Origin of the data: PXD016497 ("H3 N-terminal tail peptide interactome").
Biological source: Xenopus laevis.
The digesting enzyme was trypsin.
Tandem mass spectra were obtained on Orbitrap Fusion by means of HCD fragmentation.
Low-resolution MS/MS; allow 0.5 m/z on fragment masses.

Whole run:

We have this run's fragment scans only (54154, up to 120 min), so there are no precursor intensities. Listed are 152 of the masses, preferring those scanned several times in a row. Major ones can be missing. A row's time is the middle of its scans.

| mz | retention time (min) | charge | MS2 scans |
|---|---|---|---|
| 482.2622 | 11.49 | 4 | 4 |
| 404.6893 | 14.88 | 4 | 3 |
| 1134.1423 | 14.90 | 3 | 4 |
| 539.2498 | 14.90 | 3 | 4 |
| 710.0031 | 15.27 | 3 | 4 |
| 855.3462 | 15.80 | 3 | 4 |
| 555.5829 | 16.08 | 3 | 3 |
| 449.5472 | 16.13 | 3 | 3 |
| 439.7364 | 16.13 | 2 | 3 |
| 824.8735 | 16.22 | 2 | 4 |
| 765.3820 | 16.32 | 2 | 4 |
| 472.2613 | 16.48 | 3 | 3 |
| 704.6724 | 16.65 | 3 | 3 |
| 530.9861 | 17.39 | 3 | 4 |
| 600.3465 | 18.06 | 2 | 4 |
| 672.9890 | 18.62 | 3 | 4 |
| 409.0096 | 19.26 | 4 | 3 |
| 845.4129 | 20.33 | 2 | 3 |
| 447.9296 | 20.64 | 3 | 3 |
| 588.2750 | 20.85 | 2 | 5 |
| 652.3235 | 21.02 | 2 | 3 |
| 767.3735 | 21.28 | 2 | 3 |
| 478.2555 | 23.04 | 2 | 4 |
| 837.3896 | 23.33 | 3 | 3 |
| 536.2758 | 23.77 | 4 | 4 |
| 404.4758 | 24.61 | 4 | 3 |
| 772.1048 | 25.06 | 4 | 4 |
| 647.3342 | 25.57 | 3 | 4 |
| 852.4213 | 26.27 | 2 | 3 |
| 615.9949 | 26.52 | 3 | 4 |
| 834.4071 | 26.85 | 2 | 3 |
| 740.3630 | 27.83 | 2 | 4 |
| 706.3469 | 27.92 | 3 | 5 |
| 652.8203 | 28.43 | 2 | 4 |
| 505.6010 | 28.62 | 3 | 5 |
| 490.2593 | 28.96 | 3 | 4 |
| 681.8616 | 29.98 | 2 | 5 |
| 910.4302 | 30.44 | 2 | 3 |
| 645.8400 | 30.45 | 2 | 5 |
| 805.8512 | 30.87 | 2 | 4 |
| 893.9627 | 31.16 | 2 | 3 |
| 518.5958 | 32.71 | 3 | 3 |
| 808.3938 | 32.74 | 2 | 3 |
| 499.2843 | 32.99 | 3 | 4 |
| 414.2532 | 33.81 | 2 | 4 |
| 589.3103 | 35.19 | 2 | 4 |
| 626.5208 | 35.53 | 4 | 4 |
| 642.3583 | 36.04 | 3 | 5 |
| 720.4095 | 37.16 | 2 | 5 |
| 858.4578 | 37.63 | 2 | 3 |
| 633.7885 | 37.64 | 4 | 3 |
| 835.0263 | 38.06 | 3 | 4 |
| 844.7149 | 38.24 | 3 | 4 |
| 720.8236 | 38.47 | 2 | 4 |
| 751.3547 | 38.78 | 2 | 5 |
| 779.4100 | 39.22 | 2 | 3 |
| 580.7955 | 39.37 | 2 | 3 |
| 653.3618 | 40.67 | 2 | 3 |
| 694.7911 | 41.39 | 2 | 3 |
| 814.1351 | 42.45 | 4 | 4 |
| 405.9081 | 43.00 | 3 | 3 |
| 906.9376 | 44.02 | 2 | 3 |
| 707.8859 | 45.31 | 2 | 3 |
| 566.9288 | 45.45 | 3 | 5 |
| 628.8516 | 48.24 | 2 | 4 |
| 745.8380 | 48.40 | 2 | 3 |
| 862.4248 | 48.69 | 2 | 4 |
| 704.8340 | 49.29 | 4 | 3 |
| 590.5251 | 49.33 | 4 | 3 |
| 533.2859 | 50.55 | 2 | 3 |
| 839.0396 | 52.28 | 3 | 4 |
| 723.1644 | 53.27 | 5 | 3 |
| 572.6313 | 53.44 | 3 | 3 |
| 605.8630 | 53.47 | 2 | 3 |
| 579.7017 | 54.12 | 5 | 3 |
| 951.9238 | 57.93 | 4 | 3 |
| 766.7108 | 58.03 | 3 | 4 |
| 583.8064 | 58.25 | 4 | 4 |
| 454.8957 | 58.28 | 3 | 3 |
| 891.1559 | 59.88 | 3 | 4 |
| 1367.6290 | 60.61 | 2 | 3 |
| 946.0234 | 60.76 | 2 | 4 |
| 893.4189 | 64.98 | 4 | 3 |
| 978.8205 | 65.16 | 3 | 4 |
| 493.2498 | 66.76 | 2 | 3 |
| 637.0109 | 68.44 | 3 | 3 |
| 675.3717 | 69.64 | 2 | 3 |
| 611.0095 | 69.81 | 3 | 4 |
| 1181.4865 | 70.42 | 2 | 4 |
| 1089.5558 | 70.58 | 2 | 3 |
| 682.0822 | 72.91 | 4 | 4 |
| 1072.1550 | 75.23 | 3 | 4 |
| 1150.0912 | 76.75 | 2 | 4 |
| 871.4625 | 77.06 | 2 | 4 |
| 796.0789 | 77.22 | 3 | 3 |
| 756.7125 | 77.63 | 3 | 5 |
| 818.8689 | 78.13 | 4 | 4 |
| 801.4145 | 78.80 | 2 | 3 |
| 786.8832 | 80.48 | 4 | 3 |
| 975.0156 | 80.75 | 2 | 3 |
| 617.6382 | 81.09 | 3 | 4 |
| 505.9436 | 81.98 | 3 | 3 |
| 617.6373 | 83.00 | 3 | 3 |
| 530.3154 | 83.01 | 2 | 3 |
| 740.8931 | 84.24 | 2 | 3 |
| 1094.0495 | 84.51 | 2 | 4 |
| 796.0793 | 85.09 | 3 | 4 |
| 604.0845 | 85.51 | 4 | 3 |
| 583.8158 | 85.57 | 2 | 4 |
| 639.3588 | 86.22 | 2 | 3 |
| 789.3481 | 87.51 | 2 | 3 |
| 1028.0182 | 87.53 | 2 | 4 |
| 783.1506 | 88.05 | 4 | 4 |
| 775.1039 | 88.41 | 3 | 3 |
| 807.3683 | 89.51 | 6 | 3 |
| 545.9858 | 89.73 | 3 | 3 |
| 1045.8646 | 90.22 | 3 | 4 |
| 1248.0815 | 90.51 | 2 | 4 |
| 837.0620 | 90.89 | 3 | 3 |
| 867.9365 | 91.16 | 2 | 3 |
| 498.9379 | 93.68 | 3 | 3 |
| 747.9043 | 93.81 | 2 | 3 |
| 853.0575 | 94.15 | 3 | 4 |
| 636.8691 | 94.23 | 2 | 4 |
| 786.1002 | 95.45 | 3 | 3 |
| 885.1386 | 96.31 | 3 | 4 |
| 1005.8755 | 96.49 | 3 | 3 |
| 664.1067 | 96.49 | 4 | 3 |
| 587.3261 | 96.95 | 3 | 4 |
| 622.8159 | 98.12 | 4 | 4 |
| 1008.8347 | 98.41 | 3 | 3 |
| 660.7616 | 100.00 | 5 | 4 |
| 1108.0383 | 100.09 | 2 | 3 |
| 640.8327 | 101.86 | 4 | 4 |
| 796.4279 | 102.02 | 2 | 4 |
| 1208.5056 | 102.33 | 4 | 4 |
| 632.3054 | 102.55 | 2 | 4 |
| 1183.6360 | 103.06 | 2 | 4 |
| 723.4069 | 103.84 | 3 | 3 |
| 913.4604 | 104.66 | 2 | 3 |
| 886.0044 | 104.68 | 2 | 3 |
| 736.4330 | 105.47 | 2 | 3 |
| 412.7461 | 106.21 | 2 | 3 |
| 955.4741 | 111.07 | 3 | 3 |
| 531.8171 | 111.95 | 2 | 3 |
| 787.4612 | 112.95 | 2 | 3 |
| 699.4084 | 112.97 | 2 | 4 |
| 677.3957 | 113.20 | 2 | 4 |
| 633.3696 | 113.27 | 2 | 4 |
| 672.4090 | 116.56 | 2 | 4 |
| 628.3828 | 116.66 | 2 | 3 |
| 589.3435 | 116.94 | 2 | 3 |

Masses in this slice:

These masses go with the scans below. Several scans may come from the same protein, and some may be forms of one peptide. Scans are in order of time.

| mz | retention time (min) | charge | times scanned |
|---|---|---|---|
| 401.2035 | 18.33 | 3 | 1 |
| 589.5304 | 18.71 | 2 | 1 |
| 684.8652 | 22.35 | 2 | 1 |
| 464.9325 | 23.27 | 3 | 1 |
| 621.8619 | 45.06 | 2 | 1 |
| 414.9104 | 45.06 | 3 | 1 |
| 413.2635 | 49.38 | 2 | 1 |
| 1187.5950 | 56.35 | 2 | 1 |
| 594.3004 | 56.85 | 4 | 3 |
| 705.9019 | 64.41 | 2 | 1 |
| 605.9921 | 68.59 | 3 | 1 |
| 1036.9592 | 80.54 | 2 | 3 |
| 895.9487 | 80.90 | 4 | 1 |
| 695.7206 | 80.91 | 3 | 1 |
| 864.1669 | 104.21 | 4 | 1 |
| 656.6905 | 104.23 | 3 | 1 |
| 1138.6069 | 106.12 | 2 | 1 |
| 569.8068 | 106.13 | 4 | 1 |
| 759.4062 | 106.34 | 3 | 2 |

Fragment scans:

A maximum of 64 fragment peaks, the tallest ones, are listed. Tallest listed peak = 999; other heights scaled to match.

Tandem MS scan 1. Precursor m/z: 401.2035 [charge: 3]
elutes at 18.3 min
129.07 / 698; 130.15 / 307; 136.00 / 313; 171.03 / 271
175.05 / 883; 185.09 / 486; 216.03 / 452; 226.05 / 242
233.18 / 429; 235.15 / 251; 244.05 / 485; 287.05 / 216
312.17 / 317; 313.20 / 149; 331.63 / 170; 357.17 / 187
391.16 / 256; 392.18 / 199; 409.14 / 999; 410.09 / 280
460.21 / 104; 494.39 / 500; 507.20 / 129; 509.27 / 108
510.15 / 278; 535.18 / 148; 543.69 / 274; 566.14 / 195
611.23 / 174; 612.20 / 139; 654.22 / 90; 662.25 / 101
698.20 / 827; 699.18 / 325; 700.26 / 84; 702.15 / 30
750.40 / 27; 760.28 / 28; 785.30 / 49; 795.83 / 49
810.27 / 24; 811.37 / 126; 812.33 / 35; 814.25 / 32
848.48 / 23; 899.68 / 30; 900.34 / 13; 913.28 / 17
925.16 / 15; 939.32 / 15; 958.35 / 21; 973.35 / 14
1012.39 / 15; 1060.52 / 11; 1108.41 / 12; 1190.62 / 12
Candidate: NEFISTTPHR [99%]
Protein: Origin recognition complex subunit 2 (orc2, Q91628)
Interpreted peaks:
175.05  y1
216.03  a2
226.05  b2-H2O
244.05  b2
287.05  b5-H2O++
312.17  y2
391.16  b3 or y3-H2O
409.14  y3
410.09  y3 isotope
510.15  y4
535.18  y9-H2O++
611.23  y5
698.20  y6
699.18  y6 isotope
811.37  y7
812.33  y7 isotope
958.35  y8

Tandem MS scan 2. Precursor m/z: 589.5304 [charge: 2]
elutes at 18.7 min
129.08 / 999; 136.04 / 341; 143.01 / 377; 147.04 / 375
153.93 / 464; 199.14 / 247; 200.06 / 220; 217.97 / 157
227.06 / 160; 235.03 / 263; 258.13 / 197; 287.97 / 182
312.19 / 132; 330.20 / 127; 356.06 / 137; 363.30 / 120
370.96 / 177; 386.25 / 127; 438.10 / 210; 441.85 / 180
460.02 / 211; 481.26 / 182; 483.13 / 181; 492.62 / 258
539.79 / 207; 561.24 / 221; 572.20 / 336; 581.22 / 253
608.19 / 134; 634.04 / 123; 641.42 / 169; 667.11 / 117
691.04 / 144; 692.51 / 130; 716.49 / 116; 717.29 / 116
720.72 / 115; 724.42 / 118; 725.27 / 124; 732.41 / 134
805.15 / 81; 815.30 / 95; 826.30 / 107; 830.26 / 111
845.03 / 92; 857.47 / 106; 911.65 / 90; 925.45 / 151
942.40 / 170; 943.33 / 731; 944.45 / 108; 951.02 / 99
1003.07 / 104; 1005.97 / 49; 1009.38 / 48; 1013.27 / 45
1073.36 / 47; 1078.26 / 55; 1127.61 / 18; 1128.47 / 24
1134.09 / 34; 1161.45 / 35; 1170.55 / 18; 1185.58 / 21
Candidate: no confident match

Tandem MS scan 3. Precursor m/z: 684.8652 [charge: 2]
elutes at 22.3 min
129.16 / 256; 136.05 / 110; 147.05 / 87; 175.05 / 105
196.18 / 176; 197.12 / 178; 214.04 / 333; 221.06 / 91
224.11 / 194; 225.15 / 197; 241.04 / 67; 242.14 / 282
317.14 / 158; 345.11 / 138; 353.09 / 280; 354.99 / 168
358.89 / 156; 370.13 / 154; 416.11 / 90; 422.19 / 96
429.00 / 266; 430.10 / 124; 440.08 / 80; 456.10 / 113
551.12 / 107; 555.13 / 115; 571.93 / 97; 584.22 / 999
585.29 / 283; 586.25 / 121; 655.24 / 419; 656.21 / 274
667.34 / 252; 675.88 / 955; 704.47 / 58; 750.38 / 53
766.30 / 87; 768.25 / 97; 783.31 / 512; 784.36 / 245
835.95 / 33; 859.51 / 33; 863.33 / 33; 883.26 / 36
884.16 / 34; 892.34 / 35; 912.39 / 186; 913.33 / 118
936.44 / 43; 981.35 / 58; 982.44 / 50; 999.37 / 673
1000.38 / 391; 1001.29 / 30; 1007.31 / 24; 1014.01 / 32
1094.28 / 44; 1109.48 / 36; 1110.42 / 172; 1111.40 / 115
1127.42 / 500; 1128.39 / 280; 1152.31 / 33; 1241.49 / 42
Candidate: QLQSEQAPAVAAR [99%]
Protein: V-type proton ATPase subunit H (atp6v1h.L, Q5BIX5)
Interpreted peaks:
175.05  y1
214.04  a2
224.11  b2-H2O
242.14  b2
317.14  y3
353.09  b3-NH3
370.13  b3
416.11  y4
440.08  b4-NH3
584.22  y6
585.29  y6 isotope
655.24  y7
675.88  p-H2O++
766.30  y8-NH3
768.25  b7-NH3
783.31  y8
784.36  y8 isotope
912.39  y9
913.33  y9 isotope
936.44  b9-NH3
981.35  y10-H2O
999.37  y10
1000.38  y10 isotope
1109.48  y11-H2O
1110.42  y11-NH3
1111.40  y11-NH3 isotope
1127.42  y11
1128.39  y11 isotope

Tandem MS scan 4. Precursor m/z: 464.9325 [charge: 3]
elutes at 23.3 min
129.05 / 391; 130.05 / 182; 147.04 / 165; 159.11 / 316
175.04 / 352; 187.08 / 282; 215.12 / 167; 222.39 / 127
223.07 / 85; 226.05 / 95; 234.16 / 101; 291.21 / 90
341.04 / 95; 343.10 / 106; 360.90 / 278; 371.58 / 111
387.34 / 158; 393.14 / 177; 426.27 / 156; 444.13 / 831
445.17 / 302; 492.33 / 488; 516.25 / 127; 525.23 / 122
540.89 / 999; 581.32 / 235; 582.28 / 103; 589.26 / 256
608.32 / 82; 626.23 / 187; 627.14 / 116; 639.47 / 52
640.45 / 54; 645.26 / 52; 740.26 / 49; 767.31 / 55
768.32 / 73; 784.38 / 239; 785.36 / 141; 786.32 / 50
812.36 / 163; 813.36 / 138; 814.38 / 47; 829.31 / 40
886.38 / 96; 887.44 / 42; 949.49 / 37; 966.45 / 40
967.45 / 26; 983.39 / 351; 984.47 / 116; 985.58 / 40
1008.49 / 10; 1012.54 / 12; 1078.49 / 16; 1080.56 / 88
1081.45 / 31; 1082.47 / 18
Candidate: RVGIVTWHPTAR [99%]
Protein: Coronin (coro1c.S, Q9PWG8)
Interpreted peaks:
129.05  a1
159.11  imm. W
175.04  y1
291.21  y5++
360.90  y9+++
426.27  b4
444.13  y4
445.17  y4 isotope
525.23  b5
540.89  y9++
581.32  y5
582.28  y5 isotope
608.32  b6-H2O
626.23  b6
767.31  y6
812.36  b7
949.49  b8
1080.56  y9
1081.45  y9 isotope

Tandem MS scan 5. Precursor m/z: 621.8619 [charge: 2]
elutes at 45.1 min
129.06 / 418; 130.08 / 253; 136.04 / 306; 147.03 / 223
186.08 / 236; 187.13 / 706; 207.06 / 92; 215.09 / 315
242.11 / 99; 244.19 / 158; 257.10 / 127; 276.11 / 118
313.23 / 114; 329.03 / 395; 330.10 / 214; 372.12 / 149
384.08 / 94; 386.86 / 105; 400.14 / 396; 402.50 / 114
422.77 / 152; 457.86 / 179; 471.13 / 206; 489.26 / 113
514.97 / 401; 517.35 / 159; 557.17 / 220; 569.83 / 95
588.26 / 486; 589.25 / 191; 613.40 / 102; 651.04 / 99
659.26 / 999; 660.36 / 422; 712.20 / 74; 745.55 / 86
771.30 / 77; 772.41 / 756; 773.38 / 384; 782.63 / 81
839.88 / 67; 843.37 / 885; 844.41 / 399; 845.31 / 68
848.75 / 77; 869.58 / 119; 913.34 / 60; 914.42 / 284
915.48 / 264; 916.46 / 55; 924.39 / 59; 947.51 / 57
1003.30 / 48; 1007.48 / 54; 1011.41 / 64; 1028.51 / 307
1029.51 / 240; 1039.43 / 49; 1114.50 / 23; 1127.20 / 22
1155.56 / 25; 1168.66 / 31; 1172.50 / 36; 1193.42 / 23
Candidate: DVNAAIAAIKTR [99%]
Protein: Tubulin alpha chain (XELAEV_18017872mg, A0A974HTA2)
Interpreted peaks:
187.13  a2
215.09  b2
276.11  y2
329.03  b3
372.12  a4
386.86  y7++
400.14  b4
457.86  y9++
471.13  b5
514.97  y10++
517.35  y4
588.26  y5
589.25  y5 isotope
659.26  y6
660.36  y6 isotope
772.41  y7
773.38  y7 isotope
843.37  y8
844.41  y8 isotope
914.42  y9
1011.41  y10-NH3
1028.51  y10
1029.51  y10 isotope

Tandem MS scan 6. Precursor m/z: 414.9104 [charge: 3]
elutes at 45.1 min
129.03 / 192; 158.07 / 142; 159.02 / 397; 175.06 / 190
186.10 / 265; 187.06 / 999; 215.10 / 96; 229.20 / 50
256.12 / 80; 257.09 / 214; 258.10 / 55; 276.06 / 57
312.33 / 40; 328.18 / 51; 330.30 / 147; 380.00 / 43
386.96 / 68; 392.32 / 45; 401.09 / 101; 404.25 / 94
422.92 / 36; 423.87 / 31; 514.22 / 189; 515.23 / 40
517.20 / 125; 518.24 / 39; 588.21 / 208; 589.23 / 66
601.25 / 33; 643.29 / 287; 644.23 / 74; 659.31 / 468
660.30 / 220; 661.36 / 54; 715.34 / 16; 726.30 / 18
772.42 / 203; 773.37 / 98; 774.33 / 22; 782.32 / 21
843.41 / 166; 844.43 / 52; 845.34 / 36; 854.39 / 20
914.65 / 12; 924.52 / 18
The same neutral mass as scan 5, in a different charge state and at about the same time. Recurring here: scan 5's b2, y2, y4, y5, y6, y7 and y8.
Candidate: DVNAAIAAIKTR [99%]
Protein: Tubulin alpha chain (XELAEV_18017872mg, A0A974HTA2)
Interpreted peaks:
158.07  y1-NH3
175.06  y1
187.06  a2
215.10  b2
276.06  y2
328.18  b7++
330.30  y6++
404.25  y3
517.20  y4
518.24  y4 isotope
588.21  y5
589.23  y5 isotope
659.31  y6
660.30  y6 isotope
726.30  b8
772.42  y7
773.37  y7 isotope
843.41  y8
844.43  y8 isotope

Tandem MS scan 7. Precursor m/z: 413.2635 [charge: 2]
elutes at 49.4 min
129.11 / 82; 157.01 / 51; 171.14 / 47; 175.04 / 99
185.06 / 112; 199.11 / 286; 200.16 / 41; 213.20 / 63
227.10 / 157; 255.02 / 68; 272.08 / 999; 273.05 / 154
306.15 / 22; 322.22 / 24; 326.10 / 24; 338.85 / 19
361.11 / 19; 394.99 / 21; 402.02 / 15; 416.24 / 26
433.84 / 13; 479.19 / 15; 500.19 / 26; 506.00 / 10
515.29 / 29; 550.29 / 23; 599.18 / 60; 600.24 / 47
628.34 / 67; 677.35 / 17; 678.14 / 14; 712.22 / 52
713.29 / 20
Candidate: LLVIDPR [95%]
Protein: Coronin (coro1c.S, Q9PWG8)
Interpreted peaks:
157.01  y1-H2O
175.04  y1
199.11  a2
227.10  b2
255.02  y2-NH3
272.08  y2
326.10  b3
500.19  y4
599.18  y5
712.22  y6
713.29  y6 isotope

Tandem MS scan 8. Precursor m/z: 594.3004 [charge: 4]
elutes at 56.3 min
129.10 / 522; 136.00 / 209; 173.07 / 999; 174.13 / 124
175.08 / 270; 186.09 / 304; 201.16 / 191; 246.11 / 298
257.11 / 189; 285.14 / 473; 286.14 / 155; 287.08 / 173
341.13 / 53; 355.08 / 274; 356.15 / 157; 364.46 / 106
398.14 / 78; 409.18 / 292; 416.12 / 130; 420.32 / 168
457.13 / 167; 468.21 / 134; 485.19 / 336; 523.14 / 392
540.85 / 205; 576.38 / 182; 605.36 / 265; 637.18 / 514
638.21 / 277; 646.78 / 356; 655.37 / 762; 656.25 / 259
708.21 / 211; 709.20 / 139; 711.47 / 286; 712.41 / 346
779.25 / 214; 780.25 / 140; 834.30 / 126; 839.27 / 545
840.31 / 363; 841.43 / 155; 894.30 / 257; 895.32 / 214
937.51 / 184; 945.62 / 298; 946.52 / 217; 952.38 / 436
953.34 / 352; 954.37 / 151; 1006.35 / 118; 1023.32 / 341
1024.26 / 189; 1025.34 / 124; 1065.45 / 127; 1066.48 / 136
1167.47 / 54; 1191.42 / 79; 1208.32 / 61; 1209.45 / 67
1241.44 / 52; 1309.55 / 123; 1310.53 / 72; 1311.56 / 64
Candidate: SLFHPEQLITGKEDAANNYAR [99%]
Protein: Tubulin alpha chain (XELAEV_18017872mg, A0A974HTA2)
Interpreted peaks:
136.00  imm. Y
173.07  a2
175.08  y1
201.16  b2
246.11  y2
409.18  y3
420.32  b7++
457.13  a4
485.19  b4
523.14  y4
576.38  y10++
637.18  y5
638.21  y5 isotope
655.37  y12++
708.21  y6
779.25  y7
834.30  b15++
839.27  b7
840.31  b7 isotope
894.30  y8
945.62  y17++
952.38  b8
1006.35  y9-NH3
1023.32  y9
1024.26  y9 isotope
1065.45  b9
1191.42  y11-NH3
1208.32  y11
1309.55  y12
1310.53  y12 isotope

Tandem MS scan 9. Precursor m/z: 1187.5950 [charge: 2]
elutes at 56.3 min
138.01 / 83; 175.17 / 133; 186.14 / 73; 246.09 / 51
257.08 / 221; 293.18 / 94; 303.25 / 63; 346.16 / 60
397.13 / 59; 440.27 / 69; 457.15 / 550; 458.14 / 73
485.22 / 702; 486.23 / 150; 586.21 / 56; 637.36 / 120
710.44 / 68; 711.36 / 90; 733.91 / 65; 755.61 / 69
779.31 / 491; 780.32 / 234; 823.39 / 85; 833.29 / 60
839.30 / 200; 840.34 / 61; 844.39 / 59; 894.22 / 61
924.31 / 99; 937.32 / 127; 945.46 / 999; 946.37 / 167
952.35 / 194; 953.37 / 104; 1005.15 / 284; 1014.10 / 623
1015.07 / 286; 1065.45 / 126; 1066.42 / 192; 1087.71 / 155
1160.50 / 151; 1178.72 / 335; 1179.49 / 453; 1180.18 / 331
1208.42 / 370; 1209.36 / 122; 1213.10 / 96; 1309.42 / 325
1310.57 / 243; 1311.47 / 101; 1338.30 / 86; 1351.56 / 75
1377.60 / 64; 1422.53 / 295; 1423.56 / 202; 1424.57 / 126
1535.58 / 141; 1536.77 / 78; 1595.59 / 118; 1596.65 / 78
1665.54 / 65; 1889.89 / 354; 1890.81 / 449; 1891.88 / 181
Same neutral mass as scan 8, at another charge and at about the same time. Recurring here: scan 8's y1, y2, y5, y7, y8, y11, y12 and y17++.
Candidate: SLFHPEQLITGKEDAANNYAR [99%]
Protein: Tubulin alpha chain (XELAEV_18017872mg, A0A974HTA2)
Interpreted peaks:
175.17  y1
246.09  y2
457.15  a4
485.22  b4
486.23  b4 isotope
637.36  y5
711.36  b6
779.31  y7
780.32  y7 isotope
823.39  y15-H2O++
839.30  b7
840.34  b7 isotope
894.22  y8
924.31  a8
945.46  y17++
952.35  b8
953.37  b8 isotope
1014.10  y18++
1065.45  b9
1087.71  y19++
1178.72  p-H2O++
1179.49  p-NH3++
1208.42  y11
1209.36  y11 isotope
1309.42  y12
1310.57  y12 isotope
1351.56  b12
1422.53  y13
1423.56  y13 isotope
1535.58  y14
1536.77  y14 isotope
1595.59  b14
1596.65  b14 isotope
1889.89  y17
1890.81  y17 isotope

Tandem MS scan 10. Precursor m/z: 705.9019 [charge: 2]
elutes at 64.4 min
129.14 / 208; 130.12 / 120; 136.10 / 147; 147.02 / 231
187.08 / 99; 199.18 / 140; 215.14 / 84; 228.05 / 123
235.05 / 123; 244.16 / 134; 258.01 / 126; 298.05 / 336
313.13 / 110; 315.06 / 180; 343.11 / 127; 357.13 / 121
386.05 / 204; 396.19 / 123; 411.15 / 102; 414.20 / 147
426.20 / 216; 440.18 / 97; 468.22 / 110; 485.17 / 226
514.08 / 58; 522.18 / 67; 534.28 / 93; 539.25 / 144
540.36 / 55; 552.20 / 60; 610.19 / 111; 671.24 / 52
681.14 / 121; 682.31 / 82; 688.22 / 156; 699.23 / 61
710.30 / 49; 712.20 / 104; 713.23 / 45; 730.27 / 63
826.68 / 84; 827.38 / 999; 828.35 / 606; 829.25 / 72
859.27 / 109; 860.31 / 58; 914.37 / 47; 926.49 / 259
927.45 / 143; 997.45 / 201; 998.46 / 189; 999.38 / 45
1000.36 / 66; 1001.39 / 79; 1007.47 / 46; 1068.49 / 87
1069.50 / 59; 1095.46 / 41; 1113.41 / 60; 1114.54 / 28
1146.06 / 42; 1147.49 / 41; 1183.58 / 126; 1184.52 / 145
Candidate: GAVDAAVPTNIIAAK [99%]
Protein: V-type proton ATPase subunit H (atp6v1h.L, Q5BIX5)
Interpreted peaks:
147.02  y1
228.05  b3
315.06  a4
343.11  b4
386.05  a5
396.19  b5-H2O
414.20  b5 or y8++
485.17  b6
681.14  b8
730.27  y7
827.38  y8
828.35  y8 isotope
926.49  y9
927.45  y9 isotope
997.45  y10
1068.49  y11
1069.50  y11 isotope
1183.58  y12

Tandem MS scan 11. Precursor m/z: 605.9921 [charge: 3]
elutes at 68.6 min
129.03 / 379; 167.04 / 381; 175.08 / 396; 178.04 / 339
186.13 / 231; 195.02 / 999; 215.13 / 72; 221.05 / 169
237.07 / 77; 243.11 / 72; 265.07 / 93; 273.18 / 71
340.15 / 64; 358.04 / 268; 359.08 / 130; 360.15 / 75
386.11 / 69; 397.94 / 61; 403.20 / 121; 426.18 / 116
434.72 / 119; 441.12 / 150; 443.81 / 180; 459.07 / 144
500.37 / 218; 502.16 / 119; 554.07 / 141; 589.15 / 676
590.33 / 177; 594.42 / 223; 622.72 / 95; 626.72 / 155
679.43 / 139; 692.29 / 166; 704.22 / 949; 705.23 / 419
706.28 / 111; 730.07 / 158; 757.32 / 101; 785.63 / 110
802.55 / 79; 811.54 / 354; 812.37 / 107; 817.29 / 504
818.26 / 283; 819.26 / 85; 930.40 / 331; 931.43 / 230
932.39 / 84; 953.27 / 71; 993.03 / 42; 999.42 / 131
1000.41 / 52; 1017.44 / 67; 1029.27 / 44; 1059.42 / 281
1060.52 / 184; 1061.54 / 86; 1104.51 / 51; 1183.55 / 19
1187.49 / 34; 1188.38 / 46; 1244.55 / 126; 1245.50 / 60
Candidate: GHYTIGKELIDSVLDR [99%]
Protein: Tubulin alpha chain (XELAEV_18017872mg, A0A974HTA2)
Interpreted peaks:
167.04  a2
175.08  y1
195.02  b2
340.15  b3-H2O
358.04  b3
386.11  y3-NH3
403.20  y3
434.72  b8-H2O++
441.12  b4-H2O
443.81  b8++
459.07  b4
500.37  b9++
502.16  y4
554.07  b5-H2O
589.15  y5
590.33  y5 isotope
594.42  y10++
622.72  y11++
679.43  y12++
704.22  y6
705.23  y6 isotope
730.07  y13++
757.32  b7
802.55  y14-H2O++
811.54  y14++
817.29  y7
818.26  y7 isotope
930.40  y8
931.43  y8 isotope
999.42  b9
1000.41  b9 isotope
1059.42  y9
1060.52  y9 isotope
1187.49  y10
1244.55  y11
1245.50  y11 isotope

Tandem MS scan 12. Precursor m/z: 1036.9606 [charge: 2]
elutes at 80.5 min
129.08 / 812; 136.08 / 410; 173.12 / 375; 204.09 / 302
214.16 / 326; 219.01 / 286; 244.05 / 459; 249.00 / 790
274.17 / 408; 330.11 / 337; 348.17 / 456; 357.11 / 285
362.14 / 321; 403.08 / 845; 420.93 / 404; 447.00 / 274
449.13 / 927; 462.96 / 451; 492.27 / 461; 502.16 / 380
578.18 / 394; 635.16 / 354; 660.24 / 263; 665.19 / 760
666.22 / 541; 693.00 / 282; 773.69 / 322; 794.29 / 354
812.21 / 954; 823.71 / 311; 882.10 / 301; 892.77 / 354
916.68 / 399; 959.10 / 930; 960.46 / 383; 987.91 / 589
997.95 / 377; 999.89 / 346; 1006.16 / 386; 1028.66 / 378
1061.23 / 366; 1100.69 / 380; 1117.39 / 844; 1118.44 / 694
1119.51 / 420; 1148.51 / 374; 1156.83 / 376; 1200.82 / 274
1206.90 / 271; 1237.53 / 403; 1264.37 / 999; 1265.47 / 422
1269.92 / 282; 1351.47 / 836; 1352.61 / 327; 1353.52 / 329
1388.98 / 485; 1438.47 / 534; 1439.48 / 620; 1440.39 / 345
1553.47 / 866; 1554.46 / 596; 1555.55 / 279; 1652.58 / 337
Candidate: TATM[Oxidation]VDSSFGTFFSETGSGK [99%]
Protein: a variant or close relative of Tubulin alpha chain (XELAEV_18017872mg, A0A974HTA2)
Interpreted peaks:
204.09  y2
348.17  y4
403.08  b4-H2O
420.93  b4
449.13  y5
502.16  b5-H2O
578.18  y6
635.16  b6
665.19  y7
812.21  y8
1117.39  y11
1118.44  y11 isotope
1264.37  y12
1265.47  y12 isotope
1351.47  y13
1352.61  y13 isotope
1438.47  y14
1553.47  y15
1554.46  y15 isotope
1652.58  y16

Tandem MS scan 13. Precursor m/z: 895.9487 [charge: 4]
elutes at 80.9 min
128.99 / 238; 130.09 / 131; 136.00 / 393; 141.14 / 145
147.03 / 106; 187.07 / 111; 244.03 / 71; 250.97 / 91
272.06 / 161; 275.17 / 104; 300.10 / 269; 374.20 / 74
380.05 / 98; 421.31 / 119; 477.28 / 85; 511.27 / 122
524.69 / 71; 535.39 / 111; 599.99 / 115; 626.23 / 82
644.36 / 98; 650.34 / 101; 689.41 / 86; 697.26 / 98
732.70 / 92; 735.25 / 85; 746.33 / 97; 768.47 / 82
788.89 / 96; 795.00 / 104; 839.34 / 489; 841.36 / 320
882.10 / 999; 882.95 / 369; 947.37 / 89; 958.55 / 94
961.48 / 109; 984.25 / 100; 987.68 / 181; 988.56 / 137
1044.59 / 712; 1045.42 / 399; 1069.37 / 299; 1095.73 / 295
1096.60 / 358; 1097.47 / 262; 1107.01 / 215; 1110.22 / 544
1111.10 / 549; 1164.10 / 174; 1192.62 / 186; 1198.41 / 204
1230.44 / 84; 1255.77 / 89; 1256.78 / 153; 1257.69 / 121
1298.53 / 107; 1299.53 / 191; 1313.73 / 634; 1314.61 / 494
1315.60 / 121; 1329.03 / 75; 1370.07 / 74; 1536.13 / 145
Candidate: LWLFGYDEQRRPLAVENMYEDISQDHVKK isolated at M+1 [99%]
Protein: Ubiquitin-like-conjugating enzyme ATG3 (atg3, Q6GQE7)
Interpreted peaks:
128.99  y1-H2O
136.00  imm. Y
147.03  y1
272.06  a2
275.17  y2
300.10  b2
374.20  y3
421.31  y7++
511.27  y4
535.39  y9++
599.99  y10++
626.23  y5
732.70  b11++
795.00  b19+++ or y13-H2O++
841.36  y7
987.68  b16++
1044.59  b17++
1069.37  y9
1110.22  b18++
1198.41  y10
1313.73  b21++
1370.07  b22++

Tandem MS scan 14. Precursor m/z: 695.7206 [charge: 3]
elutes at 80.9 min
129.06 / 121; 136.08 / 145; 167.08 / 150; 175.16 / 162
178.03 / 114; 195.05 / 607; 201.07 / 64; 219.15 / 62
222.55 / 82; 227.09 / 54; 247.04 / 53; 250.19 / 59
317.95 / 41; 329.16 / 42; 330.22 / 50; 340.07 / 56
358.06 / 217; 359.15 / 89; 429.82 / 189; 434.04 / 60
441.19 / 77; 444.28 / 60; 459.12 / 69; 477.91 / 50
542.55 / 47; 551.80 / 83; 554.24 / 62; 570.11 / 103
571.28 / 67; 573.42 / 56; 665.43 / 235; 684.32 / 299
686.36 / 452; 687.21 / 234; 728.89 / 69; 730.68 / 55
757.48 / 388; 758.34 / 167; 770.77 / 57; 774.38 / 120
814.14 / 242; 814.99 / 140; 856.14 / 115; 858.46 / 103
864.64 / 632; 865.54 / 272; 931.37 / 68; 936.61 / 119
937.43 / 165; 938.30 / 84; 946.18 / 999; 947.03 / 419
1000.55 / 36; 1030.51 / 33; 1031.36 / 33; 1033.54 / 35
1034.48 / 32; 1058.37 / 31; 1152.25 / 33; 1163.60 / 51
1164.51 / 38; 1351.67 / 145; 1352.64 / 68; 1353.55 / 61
Relative to scan 11, the neutral mass is about 269.19 Da heavier. The peaks in common include scan 11's b2, b3, b4 and y1. Shifted by that mass, divided by the ion's charge: that scan's y5 to 858.46 (y7 here), y10++ to 728.89 (y12++ here), y12++ to 814.14 (y14++ here), y13++ to 864.64 (y15++ here), y14++ to 946.18 (y16++ here).
Candidate: GHYTIGKELIDSVLDRIR [90%]
Protein: a variant or close relative of Tubulin alpha chain (XELAEV_18017872mg, A0A974HTA2)
Interpreted peaks:
136.08  imm. Y
167.08  a2
175.16  y1
195.05  b2
222.55  y3++
330.22  a3
340.07  b3-H2O
358.06  b3
429.82  y7++
441.19  b4-H2O
444.28  y3
459.12  b4
554.24  b5-H2O
728.89  y12++
757.48  b7 or y13++
814.14  y14++
858.46  y7
864.64  y15++
946.18  y16++

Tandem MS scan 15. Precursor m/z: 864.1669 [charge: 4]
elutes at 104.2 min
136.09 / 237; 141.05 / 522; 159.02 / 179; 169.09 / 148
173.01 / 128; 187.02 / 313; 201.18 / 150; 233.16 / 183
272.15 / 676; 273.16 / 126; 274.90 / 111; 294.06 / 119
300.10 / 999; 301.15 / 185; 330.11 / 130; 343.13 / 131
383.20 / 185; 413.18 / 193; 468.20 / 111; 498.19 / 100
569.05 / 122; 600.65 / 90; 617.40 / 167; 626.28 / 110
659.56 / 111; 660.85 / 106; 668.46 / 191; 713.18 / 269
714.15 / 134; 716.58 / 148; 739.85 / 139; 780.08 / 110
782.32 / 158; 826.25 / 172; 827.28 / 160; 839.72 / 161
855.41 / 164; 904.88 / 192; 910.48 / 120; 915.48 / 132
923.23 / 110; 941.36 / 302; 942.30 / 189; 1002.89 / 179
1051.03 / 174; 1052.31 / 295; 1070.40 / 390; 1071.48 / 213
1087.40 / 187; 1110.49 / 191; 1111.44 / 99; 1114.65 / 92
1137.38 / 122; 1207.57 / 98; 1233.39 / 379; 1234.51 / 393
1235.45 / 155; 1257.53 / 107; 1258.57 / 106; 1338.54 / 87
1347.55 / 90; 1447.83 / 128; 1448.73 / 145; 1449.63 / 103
Candidate: LWLFGYDEQRQPLTVENMYEDISQDHVK [99%]
Protein: a variant or close relative of Ubiquitin-like-conjugating enzyme ATG3 (atg3, Q6GQE7)
Interpreted peaks:
136.09  imm. Y
159.02  imm. W
272.15  a2
300.10  b2
383.20  y3
413.18  b3
498.19  y4
617.40  y10++ or b5
626.28  y5
713.18  y6
714.15  y6 isotope
739.85  y12++
826.25  y7
904.88  y15++
941.36  y8
942.30  y8 isotope
1052.31  y26+++ or y9-H2O
1070.40  y9
1071.48  y9 isotope
1233.39  y10
1257.53  b20++
1447.83  y24++

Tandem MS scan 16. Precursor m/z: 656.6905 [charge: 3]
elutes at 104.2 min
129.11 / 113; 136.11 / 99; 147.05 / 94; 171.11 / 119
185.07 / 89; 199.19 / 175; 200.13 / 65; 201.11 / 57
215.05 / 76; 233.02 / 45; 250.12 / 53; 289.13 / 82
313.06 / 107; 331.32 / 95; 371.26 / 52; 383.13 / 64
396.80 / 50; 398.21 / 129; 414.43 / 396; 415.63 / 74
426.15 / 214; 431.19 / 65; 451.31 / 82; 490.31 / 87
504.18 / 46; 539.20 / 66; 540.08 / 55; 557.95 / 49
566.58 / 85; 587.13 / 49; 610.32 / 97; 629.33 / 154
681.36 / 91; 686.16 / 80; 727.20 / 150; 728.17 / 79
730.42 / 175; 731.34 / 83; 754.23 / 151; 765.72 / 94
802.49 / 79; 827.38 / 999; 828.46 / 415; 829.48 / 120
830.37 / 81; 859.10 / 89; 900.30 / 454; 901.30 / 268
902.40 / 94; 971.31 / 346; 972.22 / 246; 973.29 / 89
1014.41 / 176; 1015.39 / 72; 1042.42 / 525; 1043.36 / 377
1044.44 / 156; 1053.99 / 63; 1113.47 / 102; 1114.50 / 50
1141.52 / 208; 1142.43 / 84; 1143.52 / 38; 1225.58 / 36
Against scan 10, this peptide measures about 557.26 Da heavier. Recurring here: scan 10's y1, y7 and y8. Shifted by that mass: that scan's b4 to 900.30 (b8 here), b6 to 1042.42 (b10 here).
Candidate: [Acetyl]-MDIRGAVDAAVPTNIIAAK [99%]
Protein: V-type proton ATPase subunit H (atp6v1h.L, Q5BIX5)
Interpreted peaks:
147.05  y1
289.13  y3
414.43  y8++
490.31  y10-H2O++
629.33  y6
686.16  b6
727.20  b14++
730.42  y7
731.34  y7 isotope
827.38  y8
828.46  y8 isotope
900.30  b8
901.30  b8 isotope
971.31  b9
972.22  b9 isotope
1042.42  b10
1043.36  b10 isotope
1141.52  b11
1142.43  b11 isotope

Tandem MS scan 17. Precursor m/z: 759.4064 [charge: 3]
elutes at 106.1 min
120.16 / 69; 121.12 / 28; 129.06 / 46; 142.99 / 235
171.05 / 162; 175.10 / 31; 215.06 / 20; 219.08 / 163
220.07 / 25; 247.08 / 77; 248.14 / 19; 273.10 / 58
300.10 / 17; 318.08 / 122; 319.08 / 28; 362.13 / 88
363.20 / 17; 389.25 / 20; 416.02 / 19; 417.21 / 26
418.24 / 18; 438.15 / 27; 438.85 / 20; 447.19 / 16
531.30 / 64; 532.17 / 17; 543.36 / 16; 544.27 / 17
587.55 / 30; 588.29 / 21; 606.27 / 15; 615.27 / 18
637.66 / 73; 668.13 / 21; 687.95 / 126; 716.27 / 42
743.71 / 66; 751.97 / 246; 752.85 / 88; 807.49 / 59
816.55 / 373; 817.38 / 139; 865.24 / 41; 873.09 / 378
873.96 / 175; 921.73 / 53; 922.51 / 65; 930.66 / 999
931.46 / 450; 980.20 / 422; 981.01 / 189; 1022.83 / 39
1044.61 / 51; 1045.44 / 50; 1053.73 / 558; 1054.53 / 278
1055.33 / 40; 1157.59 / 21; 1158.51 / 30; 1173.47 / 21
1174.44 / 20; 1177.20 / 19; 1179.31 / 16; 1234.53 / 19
Candidate: AVFVDLEQTVIGEIRNGPYR [99%]
Protein: Tubulin alpha chain (XELAEV_18017872mg, A0A974HTA2)
Interpreted peaks:
120.16  imm. F
142.99  a2
171.05  b2
175.10  y1
318.08  b3
438.15  y7++
531.30  y9++
637.66  y11++
687.95  y12++
751.97  y13++
807.49  y14-H2O++
816.55  y14++
873.09  y15++
930.66  y16++
980.20  y17++
1053.73  y18++
1157.59  y10-NH3

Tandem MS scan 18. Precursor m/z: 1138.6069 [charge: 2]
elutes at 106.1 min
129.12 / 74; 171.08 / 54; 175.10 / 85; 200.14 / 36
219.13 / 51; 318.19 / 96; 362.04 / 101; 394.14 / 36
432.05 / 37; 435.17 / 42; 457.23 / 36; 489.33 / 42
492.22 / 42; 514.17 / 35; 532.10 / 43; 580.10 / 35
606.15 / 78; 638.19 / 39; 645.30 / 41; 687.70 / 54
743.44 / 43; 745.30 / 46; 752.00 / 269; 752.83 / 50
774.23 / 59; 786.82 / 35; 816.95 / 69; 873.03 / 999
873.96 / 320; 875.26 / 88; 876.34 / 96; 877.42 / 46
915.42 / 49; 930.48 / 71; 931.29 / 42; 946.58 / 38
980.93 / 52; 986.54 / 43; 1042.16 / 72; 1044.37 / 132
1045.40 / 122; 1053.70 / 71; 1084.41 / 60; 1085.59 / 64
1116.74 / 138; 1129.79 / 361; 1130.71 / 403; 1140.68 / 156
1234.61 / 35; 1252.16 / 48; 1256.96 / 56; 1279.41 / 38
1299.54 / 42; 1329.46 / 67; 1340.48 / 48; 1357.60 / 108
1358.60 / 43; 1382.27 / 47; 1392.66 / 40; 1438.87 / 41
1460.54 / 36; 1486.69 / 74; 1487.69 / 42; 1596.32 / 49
The same neutral mass as scan 17, at another charge and at about the same time. Shared peaks include scan 17's b2, b3, y1, y13++, y15++, y16++ and y18++.
Candidate: AVFVDLEQTVIGEIRNGPYR [99%]
Protein: Tubulin alpha chain (XELAEV_18017872mg, A0A974HTA2)
Interpreted peaks:
171.08  b2
175.10  y1
318.19  b3
435.17  y3
492.22  y4
514.17  b5-H2O
532.10  b5
606.15  y5
645.30  b6
745.30  y6-NH3
752.00  y13++
774.23  b7
873.03  y15++
875.26  y7
930.48  y16++
1044.37  y9-NH3
1053.70  y18++
1084.41  b10-H2O
1085.59  b10-NH3
1129.79  p-H2O++
1357.60  y12-NH3
1358.60  y12-NH3 isotope
1486.69  a14

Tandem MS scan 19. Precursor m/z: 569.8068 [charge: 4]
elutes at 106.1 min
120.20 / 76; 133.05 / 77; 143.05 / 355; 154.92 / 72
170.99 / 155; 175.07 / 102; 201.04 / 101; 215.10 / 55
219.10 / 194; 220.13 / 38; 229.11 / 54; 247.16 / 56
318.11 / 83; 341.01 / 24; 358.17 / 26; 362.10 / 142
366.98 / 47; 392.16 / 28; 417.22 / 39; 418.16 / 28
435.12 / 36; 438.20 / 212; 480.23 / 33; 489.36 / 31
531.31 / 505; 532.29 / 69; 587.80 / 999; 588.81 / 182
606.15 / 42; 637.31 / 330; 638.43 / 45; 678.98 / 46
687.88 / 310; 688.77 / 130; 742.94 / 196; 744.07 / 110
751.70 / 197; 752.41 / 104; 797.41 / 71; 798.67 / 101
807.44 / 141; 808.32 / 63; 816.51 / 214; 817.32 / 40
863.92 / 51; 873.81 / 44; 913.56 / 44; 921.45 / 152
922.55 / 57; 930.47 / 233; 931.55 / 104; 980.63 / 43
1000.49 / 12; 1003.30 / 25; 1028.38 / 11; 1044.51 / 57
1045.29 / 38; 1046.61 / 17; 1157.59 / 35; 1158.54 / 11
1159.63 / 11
Same neutral mass as scan 17, at another charge and at about the same time. Shared peaks include that scan's b3, y1, y7++, y9++, y12++, y13++, y14++ and y16++.
Candidate: AVFVDLEQTVIGEIRNGPYR [99%]
Protein: Tubulin alpha chain (XELAEV_18017872mg, A0A974HTA2)
Interpreted peaks:
120.20  imm. F
143.05  a2
170.99  b2
175.07  y1
318.11  b3
435.12  y3
438.20  y7++
531.31  y9++
587.80  y10++
606.15  y5
637.31  y11++ or b12++
678.98  y12-H2O++
687.88  y12++
742.94  y13-H2O++
751.70  y13++
807.44  y14-H2O++
816.51  y14++
863.92  y15-H2O++
921.45  b17++ or y16-H2O++
930.47  y16++
1003.30  b9
1157.59  y10-NH3
1158.54  y10-NH3 isotope

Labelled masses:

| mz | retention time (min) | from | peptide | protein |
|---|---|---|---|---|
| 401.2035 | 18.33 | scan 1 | NEFISTTPHR | orc2 |
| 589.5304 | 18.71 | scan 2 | unknown | - |
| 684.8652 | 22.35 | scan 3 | QLQSEQAPAVAAR | atp6v1h.L |
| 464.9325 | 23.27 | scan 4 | RVGIVTWHPTAR | coro1c.S |
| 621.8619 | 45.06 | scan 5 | DVNAAIAAIKTR | Tubulin alpha chain (A0A974HTA2) |
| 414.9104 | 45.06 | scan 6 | DVNAAIAAIKTR | Tubulin alpha chain (A0A974HTA2) |
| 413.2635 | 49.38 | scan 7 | LLVIDPR | coro1c.S |
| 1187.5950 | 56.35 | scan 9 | SLFHPEQLITGKEDAANNYAR | Tubulin alpha chain (A0A974HTA2) |
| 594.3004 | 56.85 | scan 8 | SLFHPEQLITGKEDAANNYAR | Tubulin alpha chain (A0A974HTA2) |
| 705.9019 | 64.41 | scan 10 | GAVDAAVPTNIIAAK | atp6v1h.L |
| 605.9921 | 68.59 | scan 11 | GHYTIGKELIDSVLDR | Tubulin alpha chain (A0A974HTA2) |
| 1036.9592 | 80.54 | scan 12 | TATM[Oxidation]VDSSFGTFFSETGSGK | a variant or close relative of Tubulin alpha chain (A0A974HTA2) |
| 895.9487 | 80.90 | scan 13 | LWLFGYDEQRRPLAVENMYEDISQDHVKK isolated at M+1 | atg3 |
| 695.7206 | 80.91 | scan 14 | GHYTIGKELIDSVLDRIR | a variant or close relative of Tubulin alpha chain (A0A974HTA2) |
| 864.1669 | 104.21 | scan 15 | LWLFGYDEQRQPLTVENMYEDISQDHVK | a variant or close relative of atg3 |
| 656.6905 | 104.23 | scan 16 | [Acetyl]-MDIRGAVDAAVPTNIIAAK | atp6v1h.L |
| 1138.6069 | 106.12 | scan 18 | AVFVDLEQTVIGEIRNGPYR | Tubulin alpha chain (A0A974HTA2) |
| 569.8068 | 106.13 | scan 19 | AVFVDLEQTVIGEIRNGPYR | Tubulin alpha chain (A0A974HTA2) |
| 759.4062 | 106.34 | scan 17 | AVFVDLEQTVIGEIRNGPYR | Tubulin alpha chain (A0A974HTA2) |

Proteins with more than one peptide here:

- Scans 3, 10 and 16: 3 peptides of V-type proton ATPase subunit H (atp6v1h.L, Q5BIX5). These scans cover residues 1-19 and 466-478 of its 479 residues.
- Scans 4 and 7: 2 peptides of Coronin (coro1c.S, Q9PWG8). These scans cover residues 132-143 and 198-204 of its 480 residues.
- Scans 5, 6, 8, 9, 11, 12, 14, 17, 18 and 19: 6 peptides of Tubulin alpha chain (XELAEV_18017872mg, A0A974HTA2) or of its close relatives.
- Scans 13 and 15: 2 peptides of Ubiquitin-like-conjugating enzyme ATG3 (atg3, Q6GQE7) or of its close relatives.